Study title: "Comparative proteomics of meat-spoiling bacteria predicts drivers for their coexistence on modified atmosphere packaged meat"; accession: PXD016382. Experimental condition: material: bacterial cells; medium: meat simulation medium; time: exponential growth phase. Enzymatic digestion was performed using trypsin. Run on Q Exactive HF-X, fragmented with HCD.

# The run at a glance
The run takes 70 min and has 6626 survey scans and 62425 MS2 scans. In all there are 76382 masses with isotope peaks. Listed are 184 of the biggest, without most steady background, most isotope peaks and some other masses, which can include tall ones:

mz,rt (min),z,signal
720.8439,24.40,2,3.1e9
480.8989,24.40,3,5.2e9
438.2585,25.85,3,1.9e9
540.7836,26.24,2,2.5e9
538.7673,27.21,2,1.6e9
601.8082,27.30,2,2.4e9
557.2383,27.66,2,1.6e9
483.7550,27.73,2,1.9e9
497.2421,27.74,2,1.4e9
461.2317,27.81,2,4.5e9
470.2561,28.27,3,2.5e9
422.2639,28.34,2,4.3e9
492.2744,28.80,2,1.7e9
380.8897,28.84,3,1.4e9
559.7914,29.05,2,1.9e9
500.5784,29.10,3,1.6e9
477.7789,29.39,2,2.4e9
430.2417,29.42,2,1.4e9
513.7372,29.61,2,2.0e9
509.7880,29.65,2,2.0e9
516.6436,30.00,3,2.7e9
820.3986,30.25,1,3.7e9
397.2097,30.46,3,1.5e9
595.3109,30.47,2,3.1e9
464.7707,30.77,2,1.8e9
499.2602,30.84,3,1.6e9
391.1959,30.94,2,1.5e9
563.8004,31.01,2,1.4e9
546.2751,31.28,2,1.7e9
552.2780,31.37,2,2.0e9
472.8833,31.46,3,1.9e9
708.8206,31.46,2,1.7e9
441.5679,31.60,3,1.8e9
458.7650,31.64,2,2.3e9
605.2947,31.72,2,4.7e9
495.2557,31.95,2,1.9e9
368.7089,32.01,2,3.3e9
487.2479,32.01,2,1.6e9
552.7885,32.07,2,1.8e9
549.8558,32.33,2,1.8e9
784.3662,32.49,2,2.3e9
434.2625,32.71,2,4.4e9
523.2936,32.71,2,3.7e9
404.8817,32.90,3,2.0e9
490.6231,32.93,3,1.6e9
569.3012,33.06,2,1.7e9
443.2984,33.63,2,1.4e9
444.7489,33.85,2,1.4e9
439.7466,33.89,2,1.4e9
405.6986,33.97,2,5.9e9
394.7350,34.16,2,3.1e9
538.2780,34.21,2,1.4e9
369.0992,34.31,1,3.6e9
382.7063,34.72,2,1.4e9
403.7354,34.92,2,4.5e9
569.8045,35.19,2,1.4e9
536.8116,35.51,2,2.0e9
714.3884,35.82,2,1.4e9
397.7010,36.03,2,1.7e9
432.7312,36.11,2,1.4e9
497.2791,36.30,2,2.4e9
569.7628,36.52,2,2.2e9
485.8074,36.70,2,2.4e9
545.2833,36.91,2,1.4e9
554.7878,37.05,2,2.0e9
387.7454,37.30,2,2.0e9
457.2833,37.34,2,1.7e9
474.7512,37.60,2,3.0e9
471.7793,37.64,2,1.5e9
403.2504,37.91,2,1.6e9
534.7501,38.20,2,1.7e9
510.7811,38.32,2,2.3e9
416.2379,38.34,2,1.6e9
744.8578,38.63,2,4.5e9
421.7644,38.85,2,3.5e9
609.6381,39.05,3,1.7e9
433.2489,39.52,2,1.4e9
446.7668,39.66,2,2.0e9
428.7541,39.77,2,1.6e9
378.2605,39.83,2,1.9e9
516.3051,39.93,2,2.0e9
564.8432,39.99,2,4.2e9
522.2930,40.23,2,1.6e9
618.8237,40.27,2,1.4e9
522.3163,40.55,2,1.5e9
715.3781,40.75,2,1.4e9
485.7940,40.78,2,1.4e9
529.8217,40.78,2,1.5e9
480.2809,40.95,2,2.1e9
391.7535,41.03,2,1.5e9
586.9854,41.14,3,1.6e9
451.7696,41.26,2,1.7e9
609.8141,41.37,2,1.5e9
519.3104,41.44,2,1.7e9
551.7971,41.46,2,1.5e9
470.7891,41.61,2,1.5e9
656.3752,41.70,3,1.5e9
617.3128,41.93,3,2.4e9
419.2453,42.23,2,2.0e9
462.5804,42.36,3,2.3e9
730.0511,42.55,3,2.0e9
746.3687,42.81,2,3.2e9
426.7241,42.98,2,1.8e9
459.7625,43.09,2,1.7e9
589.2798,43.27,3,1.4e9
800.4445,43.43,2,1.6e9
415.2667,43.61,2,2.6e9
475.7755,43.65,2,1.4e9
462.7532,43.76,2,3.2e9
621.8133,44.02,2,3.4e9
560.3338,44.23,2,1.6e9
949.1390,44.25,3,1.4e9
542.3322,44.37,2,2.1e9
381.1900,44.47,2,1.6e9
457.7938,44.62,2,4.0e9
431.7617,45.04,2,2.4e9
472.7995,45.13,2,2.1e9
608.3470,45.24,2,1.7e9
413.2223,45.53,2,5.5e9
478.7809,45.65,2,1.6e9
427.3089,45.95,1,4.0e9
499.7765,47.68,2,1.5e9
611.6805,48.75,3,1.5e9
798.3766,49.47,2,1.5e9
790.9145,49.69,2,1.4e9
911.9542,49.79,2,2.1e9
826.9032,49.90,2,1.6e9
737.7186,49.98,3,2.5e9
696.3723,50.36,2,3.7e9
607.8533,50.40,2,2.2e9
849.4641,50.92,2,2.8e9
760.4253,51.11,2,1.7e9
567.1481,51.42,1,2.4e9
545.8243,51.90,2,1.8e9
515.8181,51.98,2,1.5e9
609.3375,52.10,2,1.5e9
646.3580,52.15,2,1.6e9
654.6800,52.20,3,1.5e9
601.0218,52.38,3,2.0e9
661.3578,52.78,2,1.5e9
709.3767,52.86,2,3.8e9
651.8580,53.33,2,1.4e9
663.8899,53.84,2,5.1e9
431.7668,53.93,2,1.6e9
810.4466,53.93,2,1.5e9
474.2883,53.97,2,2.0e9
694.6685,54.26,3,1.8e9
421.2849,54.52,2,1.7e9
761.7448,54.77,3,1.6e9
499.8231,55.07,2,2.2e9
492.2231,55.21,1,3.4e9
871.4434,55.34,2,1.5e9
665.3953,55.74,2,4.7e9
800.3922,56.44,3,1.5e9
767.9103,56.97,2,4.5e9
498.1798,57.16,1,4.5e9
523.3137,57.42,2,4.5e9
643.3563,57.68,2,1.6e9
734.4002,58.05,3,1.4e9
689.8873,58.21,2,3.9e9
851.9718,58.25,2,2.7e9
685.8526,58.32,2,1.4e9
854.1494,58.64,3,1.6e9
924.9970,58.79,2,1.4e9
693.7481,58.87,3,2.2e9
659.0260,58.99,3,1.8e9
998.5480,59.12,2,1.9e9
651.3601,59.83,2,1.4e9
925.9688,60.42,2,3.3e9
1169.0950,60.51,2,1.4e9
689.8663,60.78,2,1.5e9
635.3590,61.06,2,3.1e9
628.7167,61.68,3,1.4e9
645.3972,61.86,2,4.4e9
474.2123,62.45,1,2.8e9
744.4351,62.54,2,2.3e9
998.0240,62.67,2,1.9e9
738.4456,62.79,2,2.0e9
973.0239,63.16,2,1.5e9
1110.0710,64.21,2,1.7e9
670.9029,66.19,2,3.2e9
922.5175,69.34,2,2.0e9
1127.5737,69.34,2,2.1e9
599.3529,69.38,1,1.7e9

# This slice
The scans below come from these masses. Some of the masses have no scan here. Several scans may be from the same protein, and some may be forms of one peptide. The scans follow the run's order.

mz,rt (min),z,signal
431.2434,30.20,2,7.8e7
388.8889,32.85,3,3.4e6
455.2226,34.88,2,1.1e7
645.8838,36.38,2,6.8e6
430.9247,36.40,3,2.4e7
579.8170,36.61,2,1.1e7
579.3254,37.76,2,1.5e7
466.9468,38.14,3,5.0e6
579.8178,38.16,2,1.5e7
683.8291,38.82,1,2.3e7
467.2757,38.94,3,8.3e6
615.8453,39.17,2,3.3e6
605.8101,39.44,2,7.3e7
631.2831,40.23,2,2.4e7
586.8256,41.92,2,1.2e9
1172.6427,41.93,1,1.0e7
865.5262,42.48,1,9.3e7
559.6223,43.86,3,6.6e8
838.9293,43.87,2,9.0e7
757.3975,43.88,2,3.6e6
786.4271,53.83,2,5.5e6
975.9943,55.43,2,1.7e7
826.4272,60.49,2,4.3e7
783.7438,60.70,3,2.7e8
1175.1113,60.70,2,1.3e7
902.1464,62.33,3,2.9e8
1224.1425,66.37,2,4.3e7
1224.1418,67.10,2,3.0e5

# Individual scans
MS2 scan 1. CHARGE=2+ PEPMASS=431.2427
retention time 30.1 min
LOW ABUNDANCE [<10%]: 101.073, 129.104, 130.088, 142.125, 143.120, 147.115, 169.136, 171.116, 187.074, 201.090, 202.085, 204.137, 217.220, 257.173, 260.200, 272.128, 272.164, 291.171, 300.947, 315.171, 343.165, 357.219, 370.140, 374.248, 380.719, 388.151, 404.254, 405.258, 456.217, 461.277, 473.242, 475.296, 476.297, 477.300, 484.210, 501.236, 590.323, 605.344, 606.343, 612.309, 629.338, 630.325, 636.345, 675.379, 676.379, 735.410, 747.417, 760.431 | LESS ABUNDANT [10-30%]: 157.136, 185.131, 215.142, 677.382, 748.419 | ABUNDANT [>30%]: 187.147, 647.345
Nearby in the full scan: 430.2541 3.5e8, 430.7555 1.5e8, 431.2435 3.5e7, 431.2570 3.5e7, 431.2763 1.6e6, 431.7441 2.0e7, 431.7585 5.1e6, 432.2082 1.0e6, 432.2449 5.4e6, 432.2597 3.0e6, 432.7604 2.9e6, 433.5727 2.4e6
Annotation: {"y1 +K": 147.115, "y2 +L": 260.200, "y3 +N": 374.248, "y4 +S": 461.277, "y5 +E": 590.323, "y6 +G": 647.345, "y7 +L": 760.431, "y7++": 380.719, "b2 +TL": 215.142, "b3 +G": 272.164, "y1-H2O": 129.104, "y1-NH3": 130.088, "y3-NH3": 357.219, "y6-H2O": 629.338, "y6-H2O++": 315.171, "a2": 187.147, "int. LG-CO": 143.120, "int. LG": 171.116, "int. GE": 187.074, "int. SN": 202.085, "int. GESN": 388.151}
Best match: TLGESNLK
Estimated probability: 99%
Alternative assignments: none
From: ABC transporter permease (RAK27_07310, A0AAW9K214)
Looks chimeric with: IAAEAISGK/2 at m/z 430.25, with b2 185.131, y2 204.137, y3 291.171, y4 404.254, y5 475.296, y7 675.379

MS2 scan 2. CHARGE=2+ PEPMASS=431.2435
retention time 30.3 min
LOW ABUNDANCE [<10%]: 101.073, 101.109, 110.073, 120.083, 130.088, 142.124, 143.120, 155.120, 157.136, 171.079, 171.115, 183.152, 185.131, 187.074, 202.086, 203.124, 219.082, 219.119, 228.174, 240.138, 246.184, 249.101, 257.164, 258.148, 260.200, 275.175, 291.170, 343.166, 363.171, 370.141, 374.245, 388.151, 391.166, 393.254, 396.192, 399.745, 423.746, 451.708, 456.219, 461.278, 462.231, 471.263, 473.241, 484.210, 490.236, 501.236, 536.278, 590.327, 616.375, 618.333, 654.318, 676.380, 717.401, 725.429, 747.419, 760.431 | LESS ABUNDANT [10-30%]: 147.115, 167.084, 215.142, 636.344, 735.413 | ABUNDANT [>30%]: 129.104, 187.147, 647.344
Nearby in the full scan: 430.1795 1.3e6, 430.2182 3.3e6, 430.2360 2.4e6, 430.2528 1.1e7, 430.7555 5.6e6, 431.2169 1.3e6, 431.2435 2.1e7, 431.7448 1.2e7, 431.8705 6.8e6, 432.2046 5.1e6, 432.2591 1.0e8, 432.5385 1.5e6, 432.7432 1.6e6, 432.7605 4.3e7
The same precursor as scan 1 and at about the same time. The peaks in common include that scan's b2, y1, y2, y3, y4, y5, y6 and y7.
Annotation: {"y1 +K": 147.115, "y2 +L": 260.200, "y3 +N": 374.245, "y4 +S": 461.278, "y5 +E": 590.327, "y6 +G": 647.344, "y7 +L": 760.431, "b2 +TL": 215.142, "y1-H2O": 129.104, "y1-NH3": 130.088, "a2": 187.147, "int. LG-CO": 143.120, "int. LG": 171.115, "int. GE": 187.074, "int. SN": 202.086, "int. GESN": 388.151, "imm K": 101.109}
Best match: TLGESNLK
Estimated probability: 99%
Alternative assignments: none
From: ABC transporter permease (RAK27_07310, A0AAW9K214)

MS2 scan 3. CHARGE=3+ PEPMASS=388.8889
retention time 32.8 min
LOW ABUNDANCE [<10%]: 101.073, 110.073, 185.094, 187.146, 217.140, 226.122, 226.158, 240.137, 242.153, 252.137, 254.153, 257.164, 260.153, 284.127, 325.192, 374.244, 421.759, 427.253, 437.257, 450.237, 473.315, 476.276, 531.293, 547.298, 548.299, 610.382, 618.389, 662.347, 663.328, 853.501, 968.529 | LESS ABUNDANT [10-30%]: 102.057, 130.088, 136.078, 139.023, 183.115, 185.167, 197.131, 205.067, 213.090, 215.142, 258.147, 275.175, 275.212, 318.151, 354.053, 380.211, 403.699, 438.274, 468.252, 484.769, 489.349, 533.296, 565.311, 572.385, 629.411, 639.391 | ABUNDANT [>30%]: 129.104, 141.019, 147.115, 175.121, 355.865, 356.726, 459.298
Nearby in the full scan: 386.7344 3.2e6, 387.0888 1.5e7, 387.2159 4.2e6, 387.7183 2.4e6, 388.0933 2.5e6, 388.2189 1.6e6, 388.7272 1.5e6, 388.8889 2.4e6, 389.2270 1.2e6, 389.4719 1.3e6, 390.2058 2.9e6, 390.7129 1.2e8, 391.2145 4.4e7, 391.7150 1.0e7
Annotation: {"y1 +K": 147.115, "y3 +NL": 374.244, "y4 +V": 473.315, "y5 +H": 610.382, "y8 +ATA": 853.501, "y8++": 427.253, "y9 +D": 968.529, "y9++": 484.769, "y10++ +P": 533.296, "y10+++": 355.865, "b2 +VP": 197.131, "y1-H2O": 129.104, "y1-NH3": 130.088, "imm H": 110.073}
Best match: VPDATAHVNLK
Estimated probability: 99%
Alternative assignments: none
From: Ribosome hibernation promoting factor (raiA, A0AAW9K517)

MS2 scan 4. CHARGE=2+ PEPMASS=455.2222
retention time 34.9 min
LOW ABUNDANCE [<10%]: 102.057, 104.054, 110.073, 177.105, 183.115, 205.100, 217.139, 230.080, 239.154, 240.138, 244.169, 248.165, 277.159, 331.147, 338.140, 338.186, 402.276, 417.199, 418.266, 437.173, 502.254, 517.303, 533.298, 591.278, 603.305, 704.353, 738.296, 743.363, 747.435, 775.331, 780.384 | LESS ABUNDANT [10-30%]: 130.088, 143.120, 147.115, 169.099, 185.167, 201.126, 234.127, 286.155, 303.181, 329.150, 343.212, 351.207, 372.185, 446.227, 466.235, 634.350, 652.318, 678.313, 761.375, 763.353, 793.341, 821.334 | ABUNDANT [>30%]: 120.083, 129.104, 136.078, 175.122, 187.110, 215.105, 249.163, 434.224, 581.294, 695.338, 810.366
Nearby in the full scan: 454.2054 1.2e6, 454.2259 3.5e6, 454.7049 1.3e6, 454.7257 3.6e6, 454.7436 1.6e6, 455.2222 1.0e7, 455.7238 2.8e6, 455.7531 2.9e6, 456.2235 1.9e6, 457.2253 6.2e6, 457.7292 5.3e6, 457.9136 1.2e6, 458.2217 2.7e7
Annotation: {"y1 +R": 175.122, "y2 +Q": 303.181, "y3 +M": 434.224, "y4 +F": 581.294, "y5 +N": 695.338, "y6 +D": 810.366, "b2 +VD": 215.105, "b3 +N": 329.150, "y2-NH3": 286.155, "y3-NH3": 417.199, "y5-NH3": 678.313, "y6-NH3": 793.341, "a2": 187.110, "int. DN": 230.080, "imm M": 104.054, "imm F": 120.083}
Best match: VDNFMQR
Estimated probability: 99%
Alternative assignments: none
From: ABC transporter permease (RAK27_07310, A0AAW9K214)

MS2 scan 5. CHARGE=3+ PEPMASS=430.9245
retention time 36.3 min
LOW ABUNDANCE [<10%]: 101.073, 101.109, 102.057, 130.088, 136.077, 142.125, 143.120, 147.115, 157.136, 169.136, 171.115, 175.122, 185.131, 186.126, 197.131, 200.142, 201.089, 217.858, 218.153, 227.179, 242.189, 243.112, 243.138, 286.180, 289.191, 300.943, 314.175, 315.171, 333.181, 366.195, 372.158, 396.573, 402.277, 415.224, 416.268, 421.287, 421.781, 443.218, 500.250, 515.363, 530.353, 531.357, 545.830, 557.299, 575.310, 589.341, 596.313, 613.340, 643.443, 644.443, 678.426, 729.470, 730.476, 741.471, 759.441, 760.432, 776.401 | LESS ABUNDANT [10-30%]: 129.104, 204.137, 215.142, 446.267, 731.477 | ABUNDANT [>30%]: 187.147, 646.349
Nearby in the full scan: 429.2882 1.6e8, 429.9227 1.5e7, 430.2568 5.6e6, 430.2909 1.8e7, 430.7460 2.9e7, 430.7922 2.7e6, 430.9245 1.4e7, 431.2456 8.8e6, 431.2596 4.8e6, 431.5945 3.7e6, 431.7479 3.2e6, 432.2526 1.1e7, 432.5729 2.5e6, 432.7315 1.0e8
Annotation: {"y1 +K": 147.115, "y2 +A": 218.153, "y3 +A": 289.191, "y4 +L": 402.277, "y5 +I": 515.363, "y6 +Y": 678.426, "y10++": 589.341, "b2 +LK": 242.189, "b5 +NQE": 613.340, "b6 +Y": 776.401, "y1-H2O": 129.104, "y1-NH3": 130.088, "y2-H2O": 200.142, "b5-NH3": 596.313, "imm Q": 101.073, "imm K": 101.109, "imm E": 102.057, "imm Y": 136.077}
Best match: LKNQEYILAAK
Estimated probability: 90%
Alternative assignments: none
From: ABC transporter permease (RAK27_07310, A0AAW9K214)
Looks chimeric with: TLAELEGK/2 at m/z 430.75, with y2 204.137, b2 215.142, b3 286.180, y3 333.181, b4 415.224, y4 446.267, y5 575.310, y6 646.349, y7 759.441

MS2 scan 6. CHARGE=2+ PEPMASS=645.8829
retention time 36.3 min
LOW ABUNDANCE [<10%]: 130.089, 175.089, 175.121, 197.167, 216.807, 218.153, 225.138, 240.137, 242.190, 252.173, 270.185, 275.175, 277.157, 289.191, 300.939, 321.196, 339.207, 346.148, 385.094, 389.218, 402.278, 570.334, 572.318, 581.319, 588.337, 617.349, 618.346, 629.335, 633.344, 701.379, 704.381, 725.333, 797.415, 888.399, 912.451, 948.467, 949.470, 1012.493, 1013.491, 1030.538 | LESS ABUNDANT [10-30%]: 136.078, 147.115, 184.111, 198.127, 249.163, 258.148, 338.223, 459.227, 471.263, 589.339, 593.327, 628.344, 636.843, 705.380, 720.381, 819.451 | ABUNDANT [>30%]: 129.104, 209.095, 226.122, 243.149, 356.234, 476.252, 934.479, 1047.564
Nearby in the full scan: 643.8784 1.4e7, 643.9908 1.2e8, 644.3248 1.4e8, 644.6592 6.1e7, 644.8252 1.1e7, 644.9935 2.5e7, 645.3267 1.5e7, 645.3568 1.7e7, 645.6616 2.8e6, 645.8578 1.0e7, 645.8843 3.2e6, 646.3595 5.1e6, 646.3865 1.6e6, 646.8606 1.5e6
The same neutral mass as scan 5, in a different charge state and at about the same time. Shared peaks include that scan's b2, y1, y2, y3, y4 and y10++.
Annotation: {"y1 +K": 147.115, "y2 +A": 218.153, "y3 +A": 289.191, "y4 +L": 402.278, "y10++": 589.339, "b2 +LK": 242.190, "b3 +N": 356.234, "y1-H2O": 129.104, "y1-NH3": 130.089, "b3-H2O": 338.223, "b3-NH3": 339.207, "imm Y": 136.078}
Best match: LKNQEYILAAK
Estimated probability: 99%
Alternative assignments: none
From: ABC transporter permease (RAK27_07310, A0AAW9K214)

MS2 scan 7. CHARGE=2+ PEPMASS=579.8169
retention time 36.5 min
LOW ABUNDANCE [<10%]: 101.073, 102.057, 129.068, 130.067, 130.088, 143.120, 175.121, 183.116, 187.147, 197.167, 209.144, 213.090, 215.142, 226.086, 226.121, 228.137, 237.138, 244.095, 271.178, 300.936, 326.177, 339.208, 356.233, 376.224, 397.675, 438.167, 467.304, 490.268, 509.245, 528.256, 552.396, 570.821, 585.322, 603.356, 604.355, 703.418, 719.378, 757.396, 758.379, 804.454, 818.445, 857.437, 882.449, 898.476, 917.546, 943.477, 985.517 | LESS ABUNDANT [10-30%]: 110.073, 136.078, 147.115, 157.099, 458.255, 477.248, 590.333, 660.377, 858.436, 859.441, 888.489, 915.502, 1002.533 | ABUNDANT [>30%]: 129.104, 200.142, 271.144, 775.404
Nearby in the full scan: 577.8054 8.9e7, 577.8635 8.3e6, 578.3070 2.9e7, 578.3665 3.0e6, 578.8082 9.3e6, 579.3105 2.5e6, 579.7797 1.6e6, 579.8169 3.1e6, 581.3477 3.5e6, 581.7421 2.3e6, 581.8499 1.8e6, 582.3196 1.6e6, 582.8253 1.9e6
Annotation: {"y1 +K": 147.115, "y4 +GTA": 376.224, "y5 +N": 490.268, "y6 +L": 603.356, "y7 +G": 660.377, "y8 +N(deam)": 775.404, "y9 +I": 888.489, "y10 +N": 1002.533, "b2 +GV": 157.099, "b3 +N": 271.144, "y1-NH3": 130.088, "y2-H2O": 200.142, "y8-H2O": 757.396, "y8-NH3": 758.379, "y10-NH3": 985.517, "a2": 129.104, "int. NI": 228.137}
Best match: GVNIN(deam)GLNGTAK
Estimated probability: 99%
Alternative assignments: none
From: ABC transporter permease (RAK27_07310, A0AAW9K214)

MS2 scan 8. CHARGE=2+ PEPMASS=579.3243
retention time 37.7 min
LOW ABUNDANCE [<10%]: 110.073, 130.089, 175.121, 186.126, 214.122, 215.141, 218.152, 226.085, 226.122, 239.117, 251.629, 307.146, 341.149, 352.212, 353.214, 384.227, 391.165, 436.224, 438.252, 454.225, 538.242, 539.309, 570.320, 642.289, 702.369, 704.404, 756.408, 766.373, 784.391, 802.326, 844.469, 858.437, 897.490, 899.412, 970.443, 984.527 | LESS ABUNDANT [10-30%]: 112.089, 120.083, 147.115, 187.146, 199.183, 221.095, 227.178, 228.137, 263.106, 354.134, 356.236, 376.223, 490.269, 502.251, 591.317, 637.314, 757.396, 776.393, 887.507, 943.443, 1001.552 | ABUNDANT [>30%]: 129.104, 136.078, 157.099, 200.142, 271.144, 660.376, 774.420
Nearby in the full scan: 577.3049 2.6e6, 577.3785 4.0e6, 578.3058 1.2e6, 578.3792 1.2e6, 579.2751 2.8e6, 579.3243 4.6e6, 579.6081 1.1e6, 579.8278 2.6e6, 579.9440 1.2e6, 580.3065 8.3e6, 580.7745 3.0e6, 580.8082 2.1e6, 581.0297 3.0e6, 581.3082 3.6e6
Against scan 7, this peptide measures about 0.99 Da lighter. Shared peaks include scan 7's b2, b3, y1, y4, y5 and y7. Shifted by that mass: scan 7's y8 to 774.420, y9 to 887.507, y10 to 1001.552.
Annotation: {"y1 +K": 147.115, "y2 +A": 218.152, "y4 +GT": 376.223, "y5 +N": 490.269, "y7 +GL": 660.376, "y8 +N": 774.420, "y9 +I": 887.507, "y10 +N": 1001.552, "b2 +GV": 157.099, "b3 +N": 271.144, "b4 +I": 384.227, "y1-NH3": 130.089, "y2-H2O": 200.142, "y8-H2O": 756.408, "y8-NH3": 757.396, "y10-NH3": 984.527, "a2": 129.104, "a4": 356.236, "parent-H2O++": 570.320, "int. VN-CO": 186.126, "int. VN": 214.122, "int. NI": 228.137}
Best match: GVNINGLNGTAK
Estimated probability: 99%
Alternative assignments: none
From: ABC transporter permease (RAK27_07310, A0AAW9K214)

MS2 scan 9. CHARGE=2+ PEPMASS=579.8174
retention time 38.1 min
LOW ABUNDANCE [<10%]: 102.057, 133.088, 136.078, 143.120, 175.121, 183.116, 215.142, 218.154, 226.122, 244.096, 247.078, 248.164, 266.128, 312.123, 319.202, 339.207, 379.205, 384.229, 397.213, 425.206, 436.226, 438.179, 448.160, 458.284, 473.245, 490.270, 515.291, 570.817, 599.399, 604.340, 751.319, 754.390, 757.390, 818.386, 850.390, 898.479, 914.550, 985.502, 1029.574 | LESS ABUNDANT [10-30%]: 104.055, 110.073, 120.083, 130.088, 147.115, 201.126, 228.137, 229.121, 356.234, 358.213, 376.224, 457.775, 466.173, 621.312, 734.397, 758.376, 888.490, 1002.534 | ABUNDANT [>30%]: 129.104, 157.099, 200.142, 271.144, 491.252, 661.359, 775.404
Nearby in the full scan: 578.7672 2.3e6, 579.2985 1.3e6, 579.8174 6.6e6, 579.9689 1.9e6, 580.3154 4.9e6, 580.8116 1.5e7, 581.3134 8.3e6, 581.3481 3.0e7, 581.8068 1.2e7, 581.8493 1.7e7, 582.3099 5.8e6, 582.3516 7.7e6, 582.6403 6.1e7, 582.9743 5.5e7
Same precursor as scan 7, but 2 min later. A modification may sit on another residue here, which would move the fragments between the two sites. Recurring here: that scan's b2, b3, y1, y4, y8, y9 and y10.
Annotation: {"y1 +K": 147.115, "y2 +A": 218.154, "y3 +T": 319.202, "y4 +G": 376.224, "y5 +N(deam)": 491.252, "y6 +L": 604.340, "y7 +G": 661.359, "y8 +N": 775.404, "y9 +I": 888.490, "y10 +N": 1002.534, "b2 +GV": 157.099, "b3 +N": 271.144, "b4 +I": 384.229, "y1-NH3": 130.088, "y2-H2O": 200.142, "y2-NH3": 201.126, "y4-H2O": 358.213, "y5-H2O": 473.245, "y8-H2O": 757.390, "y8-NH3": 758.376, "y8-H2O++": 379.205, "y10-NH3": 985.502, "a2": 129.104, "a4": 356.234, "parent-H2O++": 570.817, "int. NI": 228.137, "int. LN(deam)": 229.121}
Best match: GVNINGLN(deam)GTAK
Estimated probability: 98%
Alternative assignments: none
From: ABC transporter permease (RAK27_07310, A0AAW9K214)

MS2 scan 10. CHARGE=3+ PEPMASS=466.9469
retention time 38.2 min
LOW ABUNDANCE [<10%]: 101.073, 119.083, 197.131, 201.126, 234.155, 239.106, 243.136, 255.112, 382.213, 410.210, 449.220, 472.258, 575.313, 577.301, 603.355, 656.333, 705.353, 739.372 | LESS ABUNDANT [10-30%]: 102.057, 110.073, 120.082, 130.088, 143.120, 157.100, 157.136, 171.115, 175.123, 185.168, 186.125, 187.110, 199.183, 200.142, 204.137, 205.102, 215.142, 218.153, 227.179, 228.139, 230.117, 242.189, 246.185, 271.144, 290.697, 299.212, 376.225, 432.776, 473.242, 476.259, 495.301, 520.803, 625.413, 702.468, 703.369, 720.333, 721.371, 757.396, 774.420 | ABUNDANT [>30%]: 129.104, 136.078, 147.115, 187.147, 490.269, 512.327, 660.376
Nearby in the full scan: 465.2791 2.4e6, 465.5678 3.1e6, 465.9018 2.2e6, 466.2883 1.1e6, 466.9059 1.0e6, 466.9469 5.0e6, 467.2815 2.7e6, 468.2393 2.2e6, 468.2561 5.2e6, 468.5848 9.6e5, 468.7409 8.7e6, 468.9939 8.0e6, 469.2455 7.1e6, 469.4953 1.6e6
Relative to scan 8, this peptide measures about 241.18 Da heavier. The peaks in common include that scan's y1, y2, y4, y5, y7 and y8. Shifted by that mass: that scan's b3 to 512.327 (b5 here), b4 to 625.413 (b6 here).
Annotation: {"y1 +K": 147.115, "y2 +A": 218.153, "y4 +GT": 376.225, "y5 +N": 490.269, "y6 +L": 603.355, "y7 +G": 660.376, "y8 +N": 774.420, "b2 +IK": 242.189, "b3 +G": 299.212, "b5 +VN": 512.327, "b6 +I": 625.413, "y1-H2O": 129.104, "y1-NH3": 130.088, "y2-H2O": 200.142, "y2-NH3": 201.126, "y5-H2O": 472.258, "y5-NH3": 473.242, "y8-NH3": 757.396, "b5-NH3": 495.301, "int. GTA": 230.117, "int. GVN": 271.144}
Best match: IKGVNINGLNGTAK
Estimated probability: 99%
Alternative assignments: none
From: ABC transporter permease (RAK27_07310, A0AAW9K214)

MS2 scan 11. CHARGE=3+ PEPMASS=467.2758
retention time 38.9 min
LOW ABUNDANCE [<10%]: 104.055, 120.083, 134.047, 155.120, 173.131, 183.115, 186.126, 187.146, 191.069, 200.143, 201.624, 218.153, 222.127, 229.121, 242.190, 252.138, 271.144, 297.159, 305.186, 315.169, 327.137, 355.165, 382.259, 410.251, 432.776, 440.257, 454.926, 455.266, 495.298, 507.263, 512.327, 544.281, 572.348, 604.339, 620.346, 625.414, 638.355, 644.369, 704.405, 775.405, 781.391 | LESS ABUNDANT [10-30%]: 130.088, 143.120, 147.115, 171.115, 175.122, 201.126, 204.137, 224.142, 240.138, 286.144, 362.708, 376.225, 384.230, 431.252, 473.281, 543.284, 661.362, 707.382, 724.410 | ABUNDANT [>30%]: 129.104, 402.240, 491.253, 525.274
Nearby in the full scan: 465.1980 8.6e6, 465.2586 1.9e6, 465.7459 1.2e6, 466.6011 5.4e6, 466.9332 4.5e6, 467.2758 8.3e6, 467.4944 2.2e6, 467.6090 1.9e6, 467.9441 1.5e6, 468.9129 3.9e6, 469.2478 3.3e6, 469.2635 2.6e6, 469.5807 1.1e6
Against scan 10, the neutral mass is about 0.99 Da heavier. Recurring here: that scan's b2, b5, b6, y1, y2 and y4. Moved by the same mass: that scan's y5 to 491.253, y6 to 604.339, y7 to 661.362, y8 to 775.405.
Annotation: {"y1 +K": 147.115, "y2 +A": 218.153, "y4 +GT": 376.225, "y5 +N(deam)": 491.253, "y6 +L": 604.339, "y7 +G": 661.362, "y8 +N": 775.405, "b2 +IK": 242.190, "b5 +GVN": 512.327, "b6 +I": 625.414, "y1-H2O": 129.104, "y1-NH3": 130.088, "y2-H2O": 200.143, "y2-NH3": 201.126, "b5-NH3": 495.298}
Best match: IKGVNINGLN(deam)GTAK
Estimated probability: 99%
Alternative assignments: none
From: ABC transporter permease (RAK27_07310, A0AAW9K214)

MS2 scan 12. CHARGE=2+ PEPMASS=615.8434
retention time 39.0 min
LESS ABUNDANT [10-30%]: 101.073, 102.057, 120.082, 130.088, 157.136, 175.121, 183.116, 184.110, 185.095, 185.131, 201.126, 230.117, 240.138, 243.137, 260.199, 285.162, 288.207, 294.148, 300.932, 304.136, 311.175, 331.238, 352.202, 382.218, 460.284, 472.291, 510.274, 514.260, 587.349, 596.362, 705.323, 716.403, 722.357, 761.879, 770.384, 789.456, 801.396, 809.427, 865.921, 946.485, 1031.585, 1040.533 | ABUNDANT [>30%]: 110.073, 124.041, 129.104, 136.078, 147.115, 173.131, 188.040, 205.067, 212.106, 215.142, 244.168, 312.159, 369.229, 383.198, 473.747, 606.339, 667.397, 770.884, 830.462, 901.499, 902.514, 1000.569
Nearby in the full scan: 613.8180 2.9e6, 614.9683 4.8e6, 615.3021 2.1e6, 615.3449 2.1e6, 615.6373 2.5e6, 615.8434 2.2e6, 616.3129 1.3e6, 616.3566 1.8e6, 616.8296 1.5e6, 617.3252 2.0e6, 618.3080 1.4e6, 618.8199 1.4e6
Annotation: {"y1 +R": 175.121, "y3 +PP": 369.229, "y5 +NL": 596.362, "y6 +A": 667.397, "y7 +Y": 830.462, "y8 +A": 901.499, "y9 +V": 1000.569, "b2 +QT": 230.117, "y3-NH3": 352.202, "b2-H2O": 212.106, "b3-H2O": 311.175, "b3-NH3": 312.159, "b4-H2O": 382.218, "b4-NH3": 383.198, "a1": 101.073, "parent-H2O++": 606.339, "imm Y": 136.078}
Best match: QTVAYANLPPR isolated at M+1
Estimated probability: 99%
Alternative assignments: none
From: ABC transporter permease (RAK27_07310, A0AAW9K214)

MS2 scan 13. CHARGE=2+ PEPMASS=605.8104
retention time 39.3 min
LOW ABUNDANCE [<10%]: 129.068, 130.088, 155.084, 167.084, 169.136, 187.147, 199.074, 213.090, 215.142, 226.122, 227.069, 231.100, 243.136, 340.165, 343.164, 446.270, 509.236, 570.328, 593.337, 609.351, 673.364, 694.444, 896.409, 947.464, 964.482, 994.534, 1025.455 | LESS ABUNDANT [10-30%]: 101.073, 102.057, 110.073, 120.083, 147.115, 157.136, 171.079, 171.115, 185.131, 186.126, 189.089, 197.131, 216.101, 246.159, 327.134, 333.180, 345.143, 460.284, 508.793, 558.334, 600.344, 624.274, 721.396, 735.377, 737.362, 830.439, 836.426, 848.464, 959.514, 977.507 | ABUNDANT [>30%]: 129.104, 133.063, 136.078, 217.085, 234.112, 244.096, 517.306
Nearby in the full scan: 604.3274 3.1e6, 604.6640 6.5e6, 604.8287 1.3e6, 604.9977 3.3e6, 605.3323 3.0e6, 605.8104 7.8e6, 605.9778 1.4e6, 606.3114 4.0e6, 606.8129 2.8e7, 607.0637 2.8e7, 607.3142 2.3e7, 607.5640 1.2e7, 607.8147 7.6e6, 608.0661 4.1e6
Annotation: {"y1 +N": 133.063, "y2 +T": 234.112, "y9": 994.534, "b2 +TD": 217.085, "b7": 735.377, "b8 +I": 848.464, "b9 +E": 977.507, "y2-H2O": 216.101, "y3-H2O": 345.143, "b2-H2O": 199.074, "a2": 189.089, "imm E": 102.057, "imm Y": 136.078}
Best match: TDGKYGLIETN
Estimated probability: 99%
Alternative assignments: none
From: Ribosome hibernation promoting factor (raiA, A0AAW9K517)

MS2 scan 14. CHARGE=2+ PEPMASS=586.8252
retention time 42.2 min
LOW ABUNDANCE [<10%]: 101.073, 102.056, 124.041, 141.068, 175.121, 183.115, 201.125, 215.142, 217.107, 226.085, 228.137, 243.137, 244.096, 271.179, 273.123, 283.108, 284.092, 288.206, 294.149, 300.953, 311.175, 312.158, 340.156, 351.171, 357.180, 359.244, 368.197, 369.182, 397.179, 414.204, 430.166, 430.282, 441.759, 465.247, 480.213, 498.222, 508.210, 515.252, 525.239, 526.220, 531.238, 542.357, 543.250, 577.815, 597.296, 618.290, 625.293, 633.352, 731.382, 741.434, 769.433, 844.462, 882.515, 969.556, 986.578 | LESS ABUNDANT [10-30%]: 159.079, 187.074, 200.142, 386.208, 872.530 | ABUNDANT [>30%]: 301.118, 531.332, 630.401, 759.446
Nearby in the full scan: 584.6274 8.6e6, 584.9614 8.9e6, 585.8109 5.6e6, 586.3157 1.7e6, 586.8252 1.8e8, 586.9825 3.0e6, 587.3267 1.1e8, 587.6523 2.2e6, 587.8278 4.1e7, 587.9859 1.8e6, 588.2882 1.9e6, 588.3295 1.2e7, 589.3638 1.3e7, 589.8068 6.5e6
Annotation: {"y1 +R": 175.121, "y2 +I": 288.206, "y3 +A": 359.244, "y4 +A": 430.282, "y5 +T": 531.332, "y6 +V": 630.401, "y7 +E": 759.446, "y8 +I": 872.530, "y9 +N": 986.578, "b2 +GE": 187.074, "b3 +N": 301.118, "b4 +I": 414.204, "b5 +E": 543.250, "y2-NH3": 271.179, "y7-H2O": 741.434, "y9-NH3": 969.556, "b3-H2O": 283.108, "b3-NH3": 284.092, "b4-NH3": 397.179, "b5-H2O": 525.239, "b5-NH3": 526.220, "b6-NH3": 625.293, "a2": 159.079, "a3": 273.123, "a4": 386.208, "a5": 515.252, "parent-H2O++": 577.815, "int. VT-H2O": 183.115, "int. NI-CO": 200.142, "int. VT": 201.125, "int. IE-CO": 215.142, "int. EN-H2O": 226.085, "int. NI": 228.137, "int. IE": 243.137, "int. EN": 244.096, "int. ENI": 357.180, "imm E": 102.056}
Best match: GENIEVTAAIR
Estimated probability: 99%
Alternative assignments: none
From: Ribosome hibernation promoting factor (raiA, A0AAW9K517)

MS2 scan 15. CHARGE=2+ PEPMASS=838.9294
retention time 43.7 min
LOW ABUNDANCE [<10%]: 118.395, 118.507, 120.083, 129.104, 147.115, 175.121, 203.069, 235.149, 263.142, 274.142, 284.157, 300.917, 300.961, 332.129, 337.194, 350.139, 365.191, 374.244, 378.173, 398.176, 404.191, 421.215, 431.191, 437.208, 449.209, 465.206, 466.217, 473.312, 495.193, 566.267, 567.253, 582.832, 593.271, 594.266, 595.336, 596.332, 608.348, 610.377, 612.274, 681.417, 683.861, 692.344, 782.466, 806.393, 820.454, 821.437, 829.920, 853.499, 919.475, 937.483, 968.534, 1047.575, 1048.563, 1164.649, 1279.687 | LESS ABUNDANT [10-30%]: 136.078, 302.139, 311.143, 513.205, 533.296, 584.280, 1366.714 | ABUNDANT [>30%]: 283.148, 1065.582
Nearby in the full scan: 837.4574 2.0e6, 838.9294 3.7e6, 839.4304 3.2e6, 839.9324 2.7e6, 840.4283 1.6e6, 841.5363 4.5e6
Against scan 3, the neutral mass is about 512.20 Da heavier. The peaks in common include that scan's y1, y3, y4, y5, y8, y9 and y10++.
Annotation: {"y1 +K": 147.115, "y3 +NL": 374.244, "y4 +V": 473.312, "y5 +H": 610.377, "y6 +A": 681.417, "y7 +T": 782.466, "y8 +A": 853.499, "y9 +D": 968.534, "y10 +P": 1065.582, "y10++": 533.296, "y11 +V": 1164.649, "y11++": 582.832, "y12 +D": 1279.687, "y13 +S": 1366.714, "y13++": 683.861, "b2 +YF": 311.143, "b3 +S": 398.176, "b4 +D": 513.205, "b5 +V": 612.274, "y1-H2O": 129.104, "y10-H2O": 1047.575, "y10-NH3": 1048.563, "b4-H2O": 495.193, "b5-H2O": 594.266, "a2": 283.148, "a5": 584.280, "parent-H2O++": 829.920, "int. SD": 203.069, "int. SDV": 302.139, "int. FSD-H2O": 332.129, "int. FSD": 350.139, "int. FSDV": 449.209, "int. PDATAH": 593.271, "imm F": 120.083, "imm Y": 136.078}
Best match: YFSDVPDATAHVNLK
Estimated probability: 99%
Alternative assignments: none
From: Ribosome hibernation promoting factor (raiA, A0AAW9K517)

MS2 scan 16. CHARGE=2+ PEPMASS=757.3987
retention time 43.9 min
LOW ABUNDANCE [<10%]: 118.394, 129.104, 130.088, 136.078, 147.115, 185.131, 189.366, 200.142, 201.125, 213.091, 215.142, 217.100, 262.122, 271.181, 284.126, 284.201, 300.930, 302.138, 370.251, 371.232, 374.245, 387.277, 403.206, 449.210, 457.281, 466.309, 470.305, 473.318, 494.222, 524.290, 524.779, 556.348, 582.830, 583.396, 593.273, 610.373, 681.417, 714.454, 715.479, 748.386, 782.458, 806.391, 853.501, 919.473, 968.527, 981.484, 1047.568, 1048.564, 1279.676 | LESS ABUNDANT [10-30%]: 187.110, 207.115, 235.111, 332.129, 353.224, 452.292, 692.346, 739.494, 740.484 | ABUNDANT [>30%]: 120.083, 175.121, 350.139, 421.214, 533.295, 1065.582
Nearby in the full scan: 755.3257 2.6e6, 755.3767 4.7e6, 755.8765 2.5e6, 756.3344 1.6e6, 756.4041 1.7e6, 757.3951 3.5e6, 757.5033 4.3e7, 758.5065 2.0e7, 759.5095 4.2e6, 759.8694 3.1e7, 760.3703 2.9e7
Against scan 15, the neutral mass is about 163.06 Da lighter. The two peak together, so the shorter may have broken off the longer in the ion source. The peaks in common include scan 15's y6, y7, y8, y9, y10, y10++, y11++ and y12. Shifted by that mass: scan 15's b3 to 235.111 (b2 here), b4 to 350.139 (b3 here), b5 to 449.210 (b4 here).
Annotation: {"y1 +K": 147.115, "y3 +NL": 374.245, "y4 +V": 473.318, "y5 +H": 610.373, "y6 +A": 681.417, "y7 +T": 782.458, "y8 +A": 853.501, "y9 +D": 968.527, "y10 +P": 1065.582, "y10++": 533.295, "y11++ +V": 582.830, "y12 +D": 1279.676, "b2 +FS": 235.111, "b3 +D": 350.139, "b4 +V": 449.210, "y1-H2O": 129.104, "y1-NH3": 130.088, "y10-H2O": 1047.568, "y10-NH3": 1048.564, "y10-H2O++": 524.290, "y10-NH3++": 524.779, "b2-H2O": 217.100, "b3-H2O": 332.129, "a2": 207.115, "a4": 421.214, "parent-H2O++": 748.386, "int. PD": 213.091, "int. PDA": 284.126, "int. SDV": 302.138, "int. PDATAH": 593.273, "imm F": 120.083}
Best match: FSDVPDATAHVNLK
Estimated probability: 99%
Alternative assignments: none
From: Ribosome hibernation promoting factor (raiA, A0AAW9K517)

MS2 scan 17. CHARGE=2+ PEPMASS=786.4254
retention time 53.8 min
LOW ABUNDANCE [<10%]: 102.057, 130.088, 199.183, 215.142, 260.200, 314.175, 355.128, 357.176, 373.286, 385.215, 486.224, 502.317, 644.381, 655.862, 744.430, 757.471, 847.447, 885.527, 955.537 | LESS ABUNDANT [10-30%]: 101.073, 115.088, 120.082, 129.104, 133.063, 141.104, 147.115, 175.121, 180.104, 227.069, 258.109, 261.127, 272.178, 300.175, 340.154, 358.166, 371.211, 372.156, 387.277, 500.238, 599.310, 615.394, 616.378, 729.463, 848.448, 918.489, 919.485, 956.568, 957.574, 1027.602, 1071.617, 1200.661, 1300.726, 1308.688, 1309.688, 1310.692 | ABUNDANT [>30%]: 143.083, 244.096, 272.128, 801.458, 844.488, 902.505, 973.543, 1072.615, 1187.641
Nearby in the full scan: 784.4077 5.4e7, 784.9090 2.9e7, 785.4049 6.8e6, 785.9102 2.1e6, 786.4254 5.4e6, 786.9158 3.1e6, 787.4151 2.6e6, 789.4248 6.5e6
Annotation: {"y1 +R": 175.121, "y3 +IV": 387.277, "y5 +LD": 615.394, "y6 +E": 744.430, "y7 +G": 801.458, "y8 +T": 902.505, "y9 +A": 973.543, "y10 +V": 1072.615, "y11 +D": 1187.641, "y12 +L": 1300.726, "b2 +AA": 143.083, "b3 +E": 272.128, "b4 +L": 385.215, "b5 +D": 500.238, "b6 +V": 599.310, "y9-H2O": 955.537, "a2": 115.088, "int. AEL": 314.175, "int. ELD-H2O": 340.154, "int. ELD": 358.166, "imm E": 102.057}
Best match: AAELDVATGELDIVR
Estimated probability: 99%
Alternative assignments: none
From: Ribosome hibernation promoting factor (raiA, A0AAW9K517)

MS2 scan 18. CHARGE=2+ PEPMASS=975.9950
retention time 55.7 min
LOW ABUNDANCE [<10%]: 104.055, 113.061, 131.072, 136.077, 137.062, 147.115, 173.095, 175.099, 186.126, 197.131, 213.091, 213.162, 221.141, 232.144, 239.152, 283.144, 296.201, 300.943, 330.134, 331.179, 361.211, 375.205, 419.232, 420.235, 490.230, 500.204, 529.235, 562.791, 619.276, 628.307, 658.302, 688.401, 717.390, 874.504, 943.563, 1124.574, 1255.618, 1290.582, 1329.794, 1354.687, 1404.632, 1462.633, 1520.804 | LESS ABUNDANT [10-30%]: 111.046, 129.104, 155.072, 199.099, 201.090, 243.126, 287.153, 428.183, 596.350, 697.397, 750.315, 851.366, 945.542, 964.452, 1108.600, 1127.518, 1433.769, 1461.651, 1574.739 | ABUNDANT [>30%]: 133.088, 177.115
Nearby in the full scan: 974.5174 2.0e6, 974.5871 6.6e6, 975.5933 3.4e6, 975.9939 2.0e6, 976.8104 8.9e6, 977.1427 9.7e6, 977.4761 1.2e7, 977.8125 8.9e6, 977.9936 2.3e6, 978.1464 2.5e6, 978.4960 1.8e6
Annotation: {"y1 +K": 147.115, "y3 +VD": 361.211, "y6 +DLV": 688.401, "y8 +SV": 874.504, "y9 +A": 945.542, "y10 +Y": 1108.600, "y13 +PDL": 1433.769, "y13++": 717.390, "y14 +S": 1520.804, "b2 +AE": 201.090, "b3 +E": 330.134, "y1-H2O": 129.104, "b5-H2O": 500.204, "a2": 173.095, "imm Y": 136.077}
Best match: AEETSPDLYASVDLVVDK
Estimated probability: 99%
Alternative assignments: none
From: Ribosome hibernation promoting factor (raiA, A0AAW9K517)
Looks chimeric with: DGKPVVTPSQDMVLGNYYLTMEEEGR/3 at m/z 976.81, with y2 232.144, y4 490.230, b6 596.350, y5 619.276, b7 697.397, y6 750.315, y7 851.366, y8 964.452, b11 1124.574, y9 1127.518, b12 1255.618, y10 1290.582, b13 1354.687, y11 1404.632, y12 1461.651, y13 1574.739

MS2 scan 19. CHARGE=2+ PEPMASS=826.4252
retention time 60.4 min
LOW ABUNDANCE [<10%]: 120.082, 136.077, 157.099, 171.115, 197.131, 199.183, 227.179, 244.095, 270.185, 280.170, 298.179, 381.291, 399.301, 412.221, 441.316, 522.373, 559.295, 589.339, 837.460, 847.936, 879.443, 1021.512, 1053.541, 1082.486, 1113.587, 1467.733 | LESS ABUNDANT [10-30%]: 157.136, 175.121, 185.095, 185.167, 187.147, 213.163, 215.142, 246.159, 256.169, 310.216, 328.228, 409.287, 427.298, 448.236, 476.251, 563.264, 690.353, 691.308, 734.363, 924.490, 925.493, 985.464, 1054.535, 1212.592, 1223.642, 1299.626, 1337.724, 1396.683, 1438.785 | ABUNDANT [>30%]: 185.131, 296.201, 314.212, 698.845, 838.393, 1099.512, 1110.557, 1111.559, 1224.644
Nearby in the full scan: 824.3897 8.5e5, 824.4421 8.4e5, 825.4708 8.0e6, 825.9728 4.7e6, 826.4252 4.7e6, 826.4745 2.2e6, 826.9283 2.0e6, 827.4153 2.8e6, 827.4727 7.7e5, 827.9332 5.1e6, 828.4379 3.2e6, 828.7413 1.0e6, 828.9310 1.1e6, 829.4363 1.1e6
Annotation: {"y1 +R": 175.121, "y3 +SW": 448.236, "y4 +D": 563.264, "y6 +FQ": 838.393, "y7 +F": 985.464, "y8 +N": 1099.512, "y9 +L": 1212.592, "y10 +S": 1299.626, "y11 +P": 1396.683, "y11++": 698.845, "y12++ +A": 734.363, "b2 +IA": 185.131, "b3 +A": 256.169, "y8-NH3": 1082.486, "a2": 157.136, "int. PSL-H2O": 280.170, "int. PSL": 298.179, "int. PSLN": 412.221, "int. PSLNF": 559.295, "imm F": 120.082}
Best match: IAAPSLNFFQDSWR
Estimated probability: 99%
Alternative assignments: none
From: ABC transporter permease (RAK27_07310, A0AAW9K214)
Looks chimeric with: VLTILGESFTITEAR/2 at m/z 825.47, with b2 213.163, y2 246.159, b3 314.212, b4 427.298, y4 476.251, y5 589.339, y7 837.460, y8 924.490, y9 1053.541, y10 1110.557, y11 1223.642

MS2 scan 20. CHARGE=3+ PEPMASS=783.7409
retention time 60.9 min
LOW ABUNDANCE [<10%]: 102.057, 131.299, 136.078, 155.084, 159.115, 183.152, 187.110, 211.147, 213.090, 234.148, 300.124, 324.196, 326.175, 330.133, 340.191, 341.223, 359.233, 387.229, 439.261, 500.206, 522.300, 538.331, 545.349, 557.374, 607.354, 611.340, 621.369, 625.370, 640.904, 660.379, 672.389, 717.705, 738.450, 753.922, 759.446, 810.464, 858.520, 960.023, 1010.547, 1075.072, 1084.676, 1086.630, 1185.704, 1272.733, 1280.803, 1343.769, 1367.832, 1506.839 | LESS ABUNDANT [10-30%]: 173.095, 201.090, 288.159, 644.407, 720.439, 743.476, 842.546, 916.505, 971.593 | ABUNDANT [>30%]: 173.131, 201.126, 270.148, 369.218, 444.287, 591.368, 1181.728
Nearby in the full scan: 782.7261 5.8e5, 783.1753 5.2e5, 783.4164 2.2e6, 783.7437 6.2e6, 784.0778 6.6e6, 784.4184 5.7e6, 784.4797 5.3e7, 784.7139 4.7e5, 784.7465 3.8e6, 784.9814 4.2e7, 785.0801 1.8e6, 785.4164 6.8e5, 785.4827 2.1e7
Relative to scan 18, the neutral mass is about 398.23 Da heavier. Recurring here: that scan's b2 and b3. Shifted by that mass: that scan's y1 to 545.349 (y4 here), y3 to 759.446 (y6 here), y6 to 1086.630 (y9 here), y8 to 1272.733 (y11 here), y9 to 1343.769 (y12 here).
Annotation: {"y4": 545.349, "y5 +D": 660.379, "y6 +V": 759.446, "y7 +V": 858.520, "y8 +L": 971.593, "y9 +D": 1086.630, "y10 +V": 1185.704, "y11 +S": 1272.733, "y12 +A": 1343.769, "y12++": 672.389, "y13 +Y": 1506.839, "y13++": 753.922, "y14++ +L": 810.464, "y16++ +PD": 916.505, "y17++ +S": 960.023, "y18++ +T": 1010.547, "y19++ +E": 1075.072, "b2 +AE": 201.090, "b3 +E": 330.133, "b5-H2O": 500.206, "a2": 173.095, "imm E": 102.057, "imm Y": 136.078}
Best match: AEETSPDLYASVDLVVDKLER
Estimated probability: 99%
Alternative assignments: none
From: Ribosome hibernation promoting factor (raiA, A0AAW9K517)

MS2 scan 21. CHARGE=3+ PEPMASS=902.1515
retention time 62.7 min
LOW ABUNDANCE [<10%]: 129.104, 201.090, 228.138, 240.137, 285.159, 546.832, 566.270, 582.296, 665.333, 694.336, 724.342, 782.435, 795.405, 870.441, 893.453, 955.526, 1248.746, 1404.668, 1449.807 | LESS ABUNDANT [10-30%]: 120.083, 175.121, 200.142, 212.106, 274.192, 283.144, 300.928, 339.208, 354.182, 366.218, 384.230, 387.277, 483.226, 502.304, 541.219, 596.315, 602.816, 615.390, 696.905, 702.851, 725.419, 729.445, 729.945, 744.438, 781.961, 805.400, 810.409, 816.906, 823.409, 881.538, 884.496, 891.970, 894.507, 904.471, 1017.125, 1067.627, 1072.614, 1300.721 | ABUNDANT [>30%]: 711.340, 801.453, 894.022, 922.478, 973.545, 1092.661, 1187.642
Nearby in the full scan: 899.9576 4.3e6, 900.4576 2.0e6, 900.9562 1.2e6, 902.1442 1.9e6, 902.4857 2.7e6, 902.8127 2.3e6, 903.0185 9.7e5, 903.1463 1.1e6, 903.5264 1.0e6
Against scan 17, this peptide measures about 1132.60 Da heavier. Recurring here: that scan's y3, y5, y6, y7, y9, y10, y11 and y12.
Annotation: {"y1 +R": 175.121, "y2 +V": 274.192, "y3 +I": 387.277, "y4 +D": 502.304, "y5 +L": 615.390, "y6 +E": 744.438, "y7 +G": 801.453, "y9 +AT": 973.545, "y10 +V": 1072.614, "y11 +D": 1187.642, "y12 +L": 1300.721, "y17++": 891.970, "b6": 724.342, "b7 +V": 823.409, "b8 +V": 922.478, "b11++ +PNA": 602.816, "b13++ +AE": 702.851, "b15++ +LD": 816.906, "y8-H2O": 884.496, "y9-H2O": 955.526, "b2-H2O": 240.137, "b7-H2O": 805.400, "b8-H2O": 904.471, "b13-NH3++": 694.336, "b17-NH3++": 893.453, "int. AE": 201.090, "int. PN": 212.106, "int. PNA": 283.144, "int. PNAA": 354.182, "int. PNAAE": 483.226, "int. PNAAEL": 596.315, "imm F": 120.083}
Best match: EKGFDFVVPNAAELDVATGELDIVR
Estimated probability: 90%
Alternative assignments: none
From: Ribosome hibernation promoting factor (raiA, A0AAW9K517)

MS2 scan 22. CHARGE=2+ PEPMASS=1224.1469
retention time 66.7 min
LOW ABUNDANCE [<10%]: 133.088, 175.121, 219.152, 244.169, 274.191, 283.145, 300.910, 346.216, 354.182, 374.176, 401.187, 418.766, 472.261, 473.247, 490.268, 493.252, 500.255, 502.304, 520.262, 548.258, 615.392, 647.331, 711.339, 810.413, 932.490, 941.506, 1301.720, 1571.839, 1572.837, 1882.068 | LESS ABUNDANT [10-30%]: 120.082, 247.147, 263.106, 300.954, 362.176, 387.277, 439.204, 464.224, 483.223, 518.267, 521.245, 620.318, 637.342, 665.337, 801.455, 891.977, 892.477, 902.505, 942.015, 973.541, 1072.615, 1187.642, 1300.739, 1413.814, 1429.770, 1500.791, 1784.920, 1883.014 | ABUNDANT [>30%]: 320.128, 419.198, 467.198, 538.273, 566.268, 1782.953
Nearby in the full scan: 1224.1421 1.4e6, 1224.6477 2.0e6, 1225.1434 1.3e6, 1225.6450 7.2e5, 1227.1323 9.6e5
Compared with scan 21, the neutral mass is about 257.15 Da lighter. Shared peaks include scan 21's y4, y5, y7, y9, y10, y11, y12 and y17++. Moved by the same mass: scan 21's b6 to 467.198 (b4 here), b7 to 566.268 (b5 here), b8 to 665.337 (b6 here).
Annotation: {"y1 +R": 175.121, "y2 +V": 274.191, "y3 +I": 387.277, "y4 +D": 502.304, "y5 +L": 615.392, "y7 +GE": 801.455, "y8 +T": 902.505, "y9 +A": 973.541, "y10 +V": 1072.615, "y11 +D": 1187.642, "y12 +L": 1300.739, "y13 +E": 1429.770, "y14 +A": 1500.791, "y15 +A": 1571.839, "y17 +PN": 1782.953, "y17++": 891.977, "y18++ +V": 941.506, "b3 +GFD": 320.128, "b4 +F": 467.198, "b5 +V": 566.268, "b6 +V": 665.337, "b5-H2O": 548.258, "b6-H2O": 647.331, "a4": 439.204, "a5": 538.273, "a6": 637.342, "int. FV-CO": 219.152, "int. FV": 247.147, "int. FD": 263.106, "int. PNA": 283.145, "int. FVV": 346.216, "int. PNAA": 354.182, "int. DFV": 362.176, "int. PNAAE": 483.223, "imm F": 120.082, "y17++ 13C": 892.477, "y18++ 13C": 942.015, "y15 13C": 1572.837}
Best match: GFDFVVPNAAELDVATGELDIVR
Estimated probability: 99%
Alternative assignments: none
From: Ribosome hibernation promoting factor (raiA, A0AAW9K517)

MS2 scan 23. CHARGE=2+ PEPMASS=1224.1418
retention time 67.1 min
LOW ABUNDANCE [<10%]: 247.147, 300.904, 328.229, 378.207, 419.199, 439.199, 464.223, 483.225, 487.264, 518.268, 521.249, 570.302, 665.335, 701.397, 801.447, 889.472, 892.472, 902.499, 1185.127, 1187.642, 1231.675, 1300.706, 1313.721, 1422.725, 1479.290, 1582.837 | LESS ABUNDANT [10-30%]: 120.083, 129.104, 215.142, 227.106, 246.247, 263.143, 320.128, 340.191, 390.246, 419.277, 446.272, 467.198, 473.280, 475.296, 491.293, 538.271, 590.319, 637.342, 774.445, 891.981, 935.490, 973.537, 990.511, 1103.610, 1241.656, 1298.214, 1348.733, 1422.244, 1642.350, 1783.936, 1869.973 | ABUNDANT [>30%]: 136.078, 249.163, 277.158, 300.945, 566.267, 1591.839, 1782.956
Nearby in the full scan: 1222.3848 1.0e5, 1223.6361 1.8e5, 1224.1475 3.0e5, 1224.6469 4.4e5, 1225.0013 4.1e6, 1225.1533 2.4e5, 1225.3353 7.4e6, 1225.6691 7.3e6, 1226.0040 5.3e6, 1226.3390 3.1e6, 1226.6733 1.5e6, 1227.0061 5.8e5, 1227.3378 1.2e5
Same precursor as scan 22 and at about the same time. Recurring here: scan 22's b5, b6, y7, y8, y9, y11, y17 and y17++.
Annotation: {"y7": 801.447, "y8 +T": 902.499, "y9 +A": 973.537, "y11 +DV": 1187.642, "y12 +L": 1300.706, "y17": 1782.956, "y17++": 891.981, "b3 +GFD": 320.128, "b4 +F": 467.198, "b5 +V": 566.267, "b6 +V": 665.335, "a4": 439.199, "a5": 538.271, "a6": 637.342, "imm F": 120.083}
Best match: GFDFVVPNAAELDVATGELDIVR
Estimated probability: 90%
Alternative assignments: none
From: Ribosome hibernation promoting factor (raiA, A0AAW9K517)

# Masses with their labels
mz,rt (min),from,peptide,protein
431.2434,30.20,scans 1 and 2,TLGESNLK,ABC transporter permease (A0AAW9K214)
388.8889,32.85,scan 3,VPDATAHVNLK,raiA
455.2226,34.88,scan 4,VDNFMQR,ABC transporter permease (A0AAW9K214)
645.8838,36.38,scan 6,LKNQEYILAAK,ABC transporter permease (A0AAW9K214)
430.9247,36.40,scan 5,LKNQEYILAAK,ABC transporter permease (A0AAW9K214)
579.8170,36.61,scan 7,GVNIN(deam)GLNGTAK,ABC transporter permease (A0AAW9K214)
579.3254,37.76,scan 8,GVNINGLNGTAK,ABC transporter permease (A0AAW9K214)
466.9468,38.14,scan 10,IKGVNINGLNGTAK,ABC transporter permease (A0AAW9K214)
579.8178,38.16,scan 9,GVNINGLN(deam)GTAK,ABC transporter permease (A0AAW9K214)
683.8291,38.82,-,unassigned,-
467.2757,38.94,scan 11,IKGVNINGLN(deam)GTAK,ABC transporter permease (A0AAW9K214)
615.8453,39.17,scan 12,QTVAYANLPPR isolated at M+1,ABC transporter permease (A0AAW9K214)
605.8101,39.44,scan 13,TDGKYGLIETN,raiA
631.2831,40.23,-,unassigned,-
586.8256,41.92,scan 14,GENIEVTAAIR,raiA
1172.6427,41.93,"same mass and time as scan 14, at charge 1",GENIEVTAAIR,raiA
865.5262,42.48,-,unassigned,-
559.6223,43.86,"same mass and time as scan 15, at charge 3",YFSDVPDATAHVNLK,raiA
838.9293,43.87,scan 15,YFSDVPDATAHVNLK,raiA
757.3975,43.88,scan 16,FSDVPDATAHVNLK,raiA
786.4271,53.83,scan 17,AAELDVATGELDIVR,raiA
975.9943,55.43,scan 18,AEETSPDLYASVDLVVDK,raiA
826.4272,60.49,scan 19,IAAPSLNFFQDSWR,ABC transporter permease (A0AAW9K214)
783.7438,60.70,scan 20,AEETSPDLYASVDLVVDKLER,raiA
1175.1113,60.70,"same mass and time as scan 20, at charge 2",AEETSPDLYASVDLVVDKLER,raiA
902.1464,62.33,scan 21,EKGFDFVVPNAAELDVATGELDIVR,raiA
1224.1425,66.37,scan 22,GFDFVVPNAAELDVATGELDIVR,raiA
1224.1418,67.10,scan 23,GFDFVVPNAAELDVATGELDIVR,raiA

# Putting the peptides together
- Scans 1, 2, 4, 5, 6, 7, 8, 9, 10, 11, 12 and 19: 7 peptides of ABC transporter permease (RAK27_07310, A0AAW9K214). These scans cover residues 16-29, 65-89, 162-168 and 219-237 of its 332 residues.
- Scans 3, 13, 14, 15, 16, 17, 18, 20, 21, 22 and 23: 10 peptides of Ribosome hibernation promoting factor (raiA, A0AAW9K517). These scans cover residues 8-18, 31-45, 67-87, 102-126 and 169-179 of its 179 residues.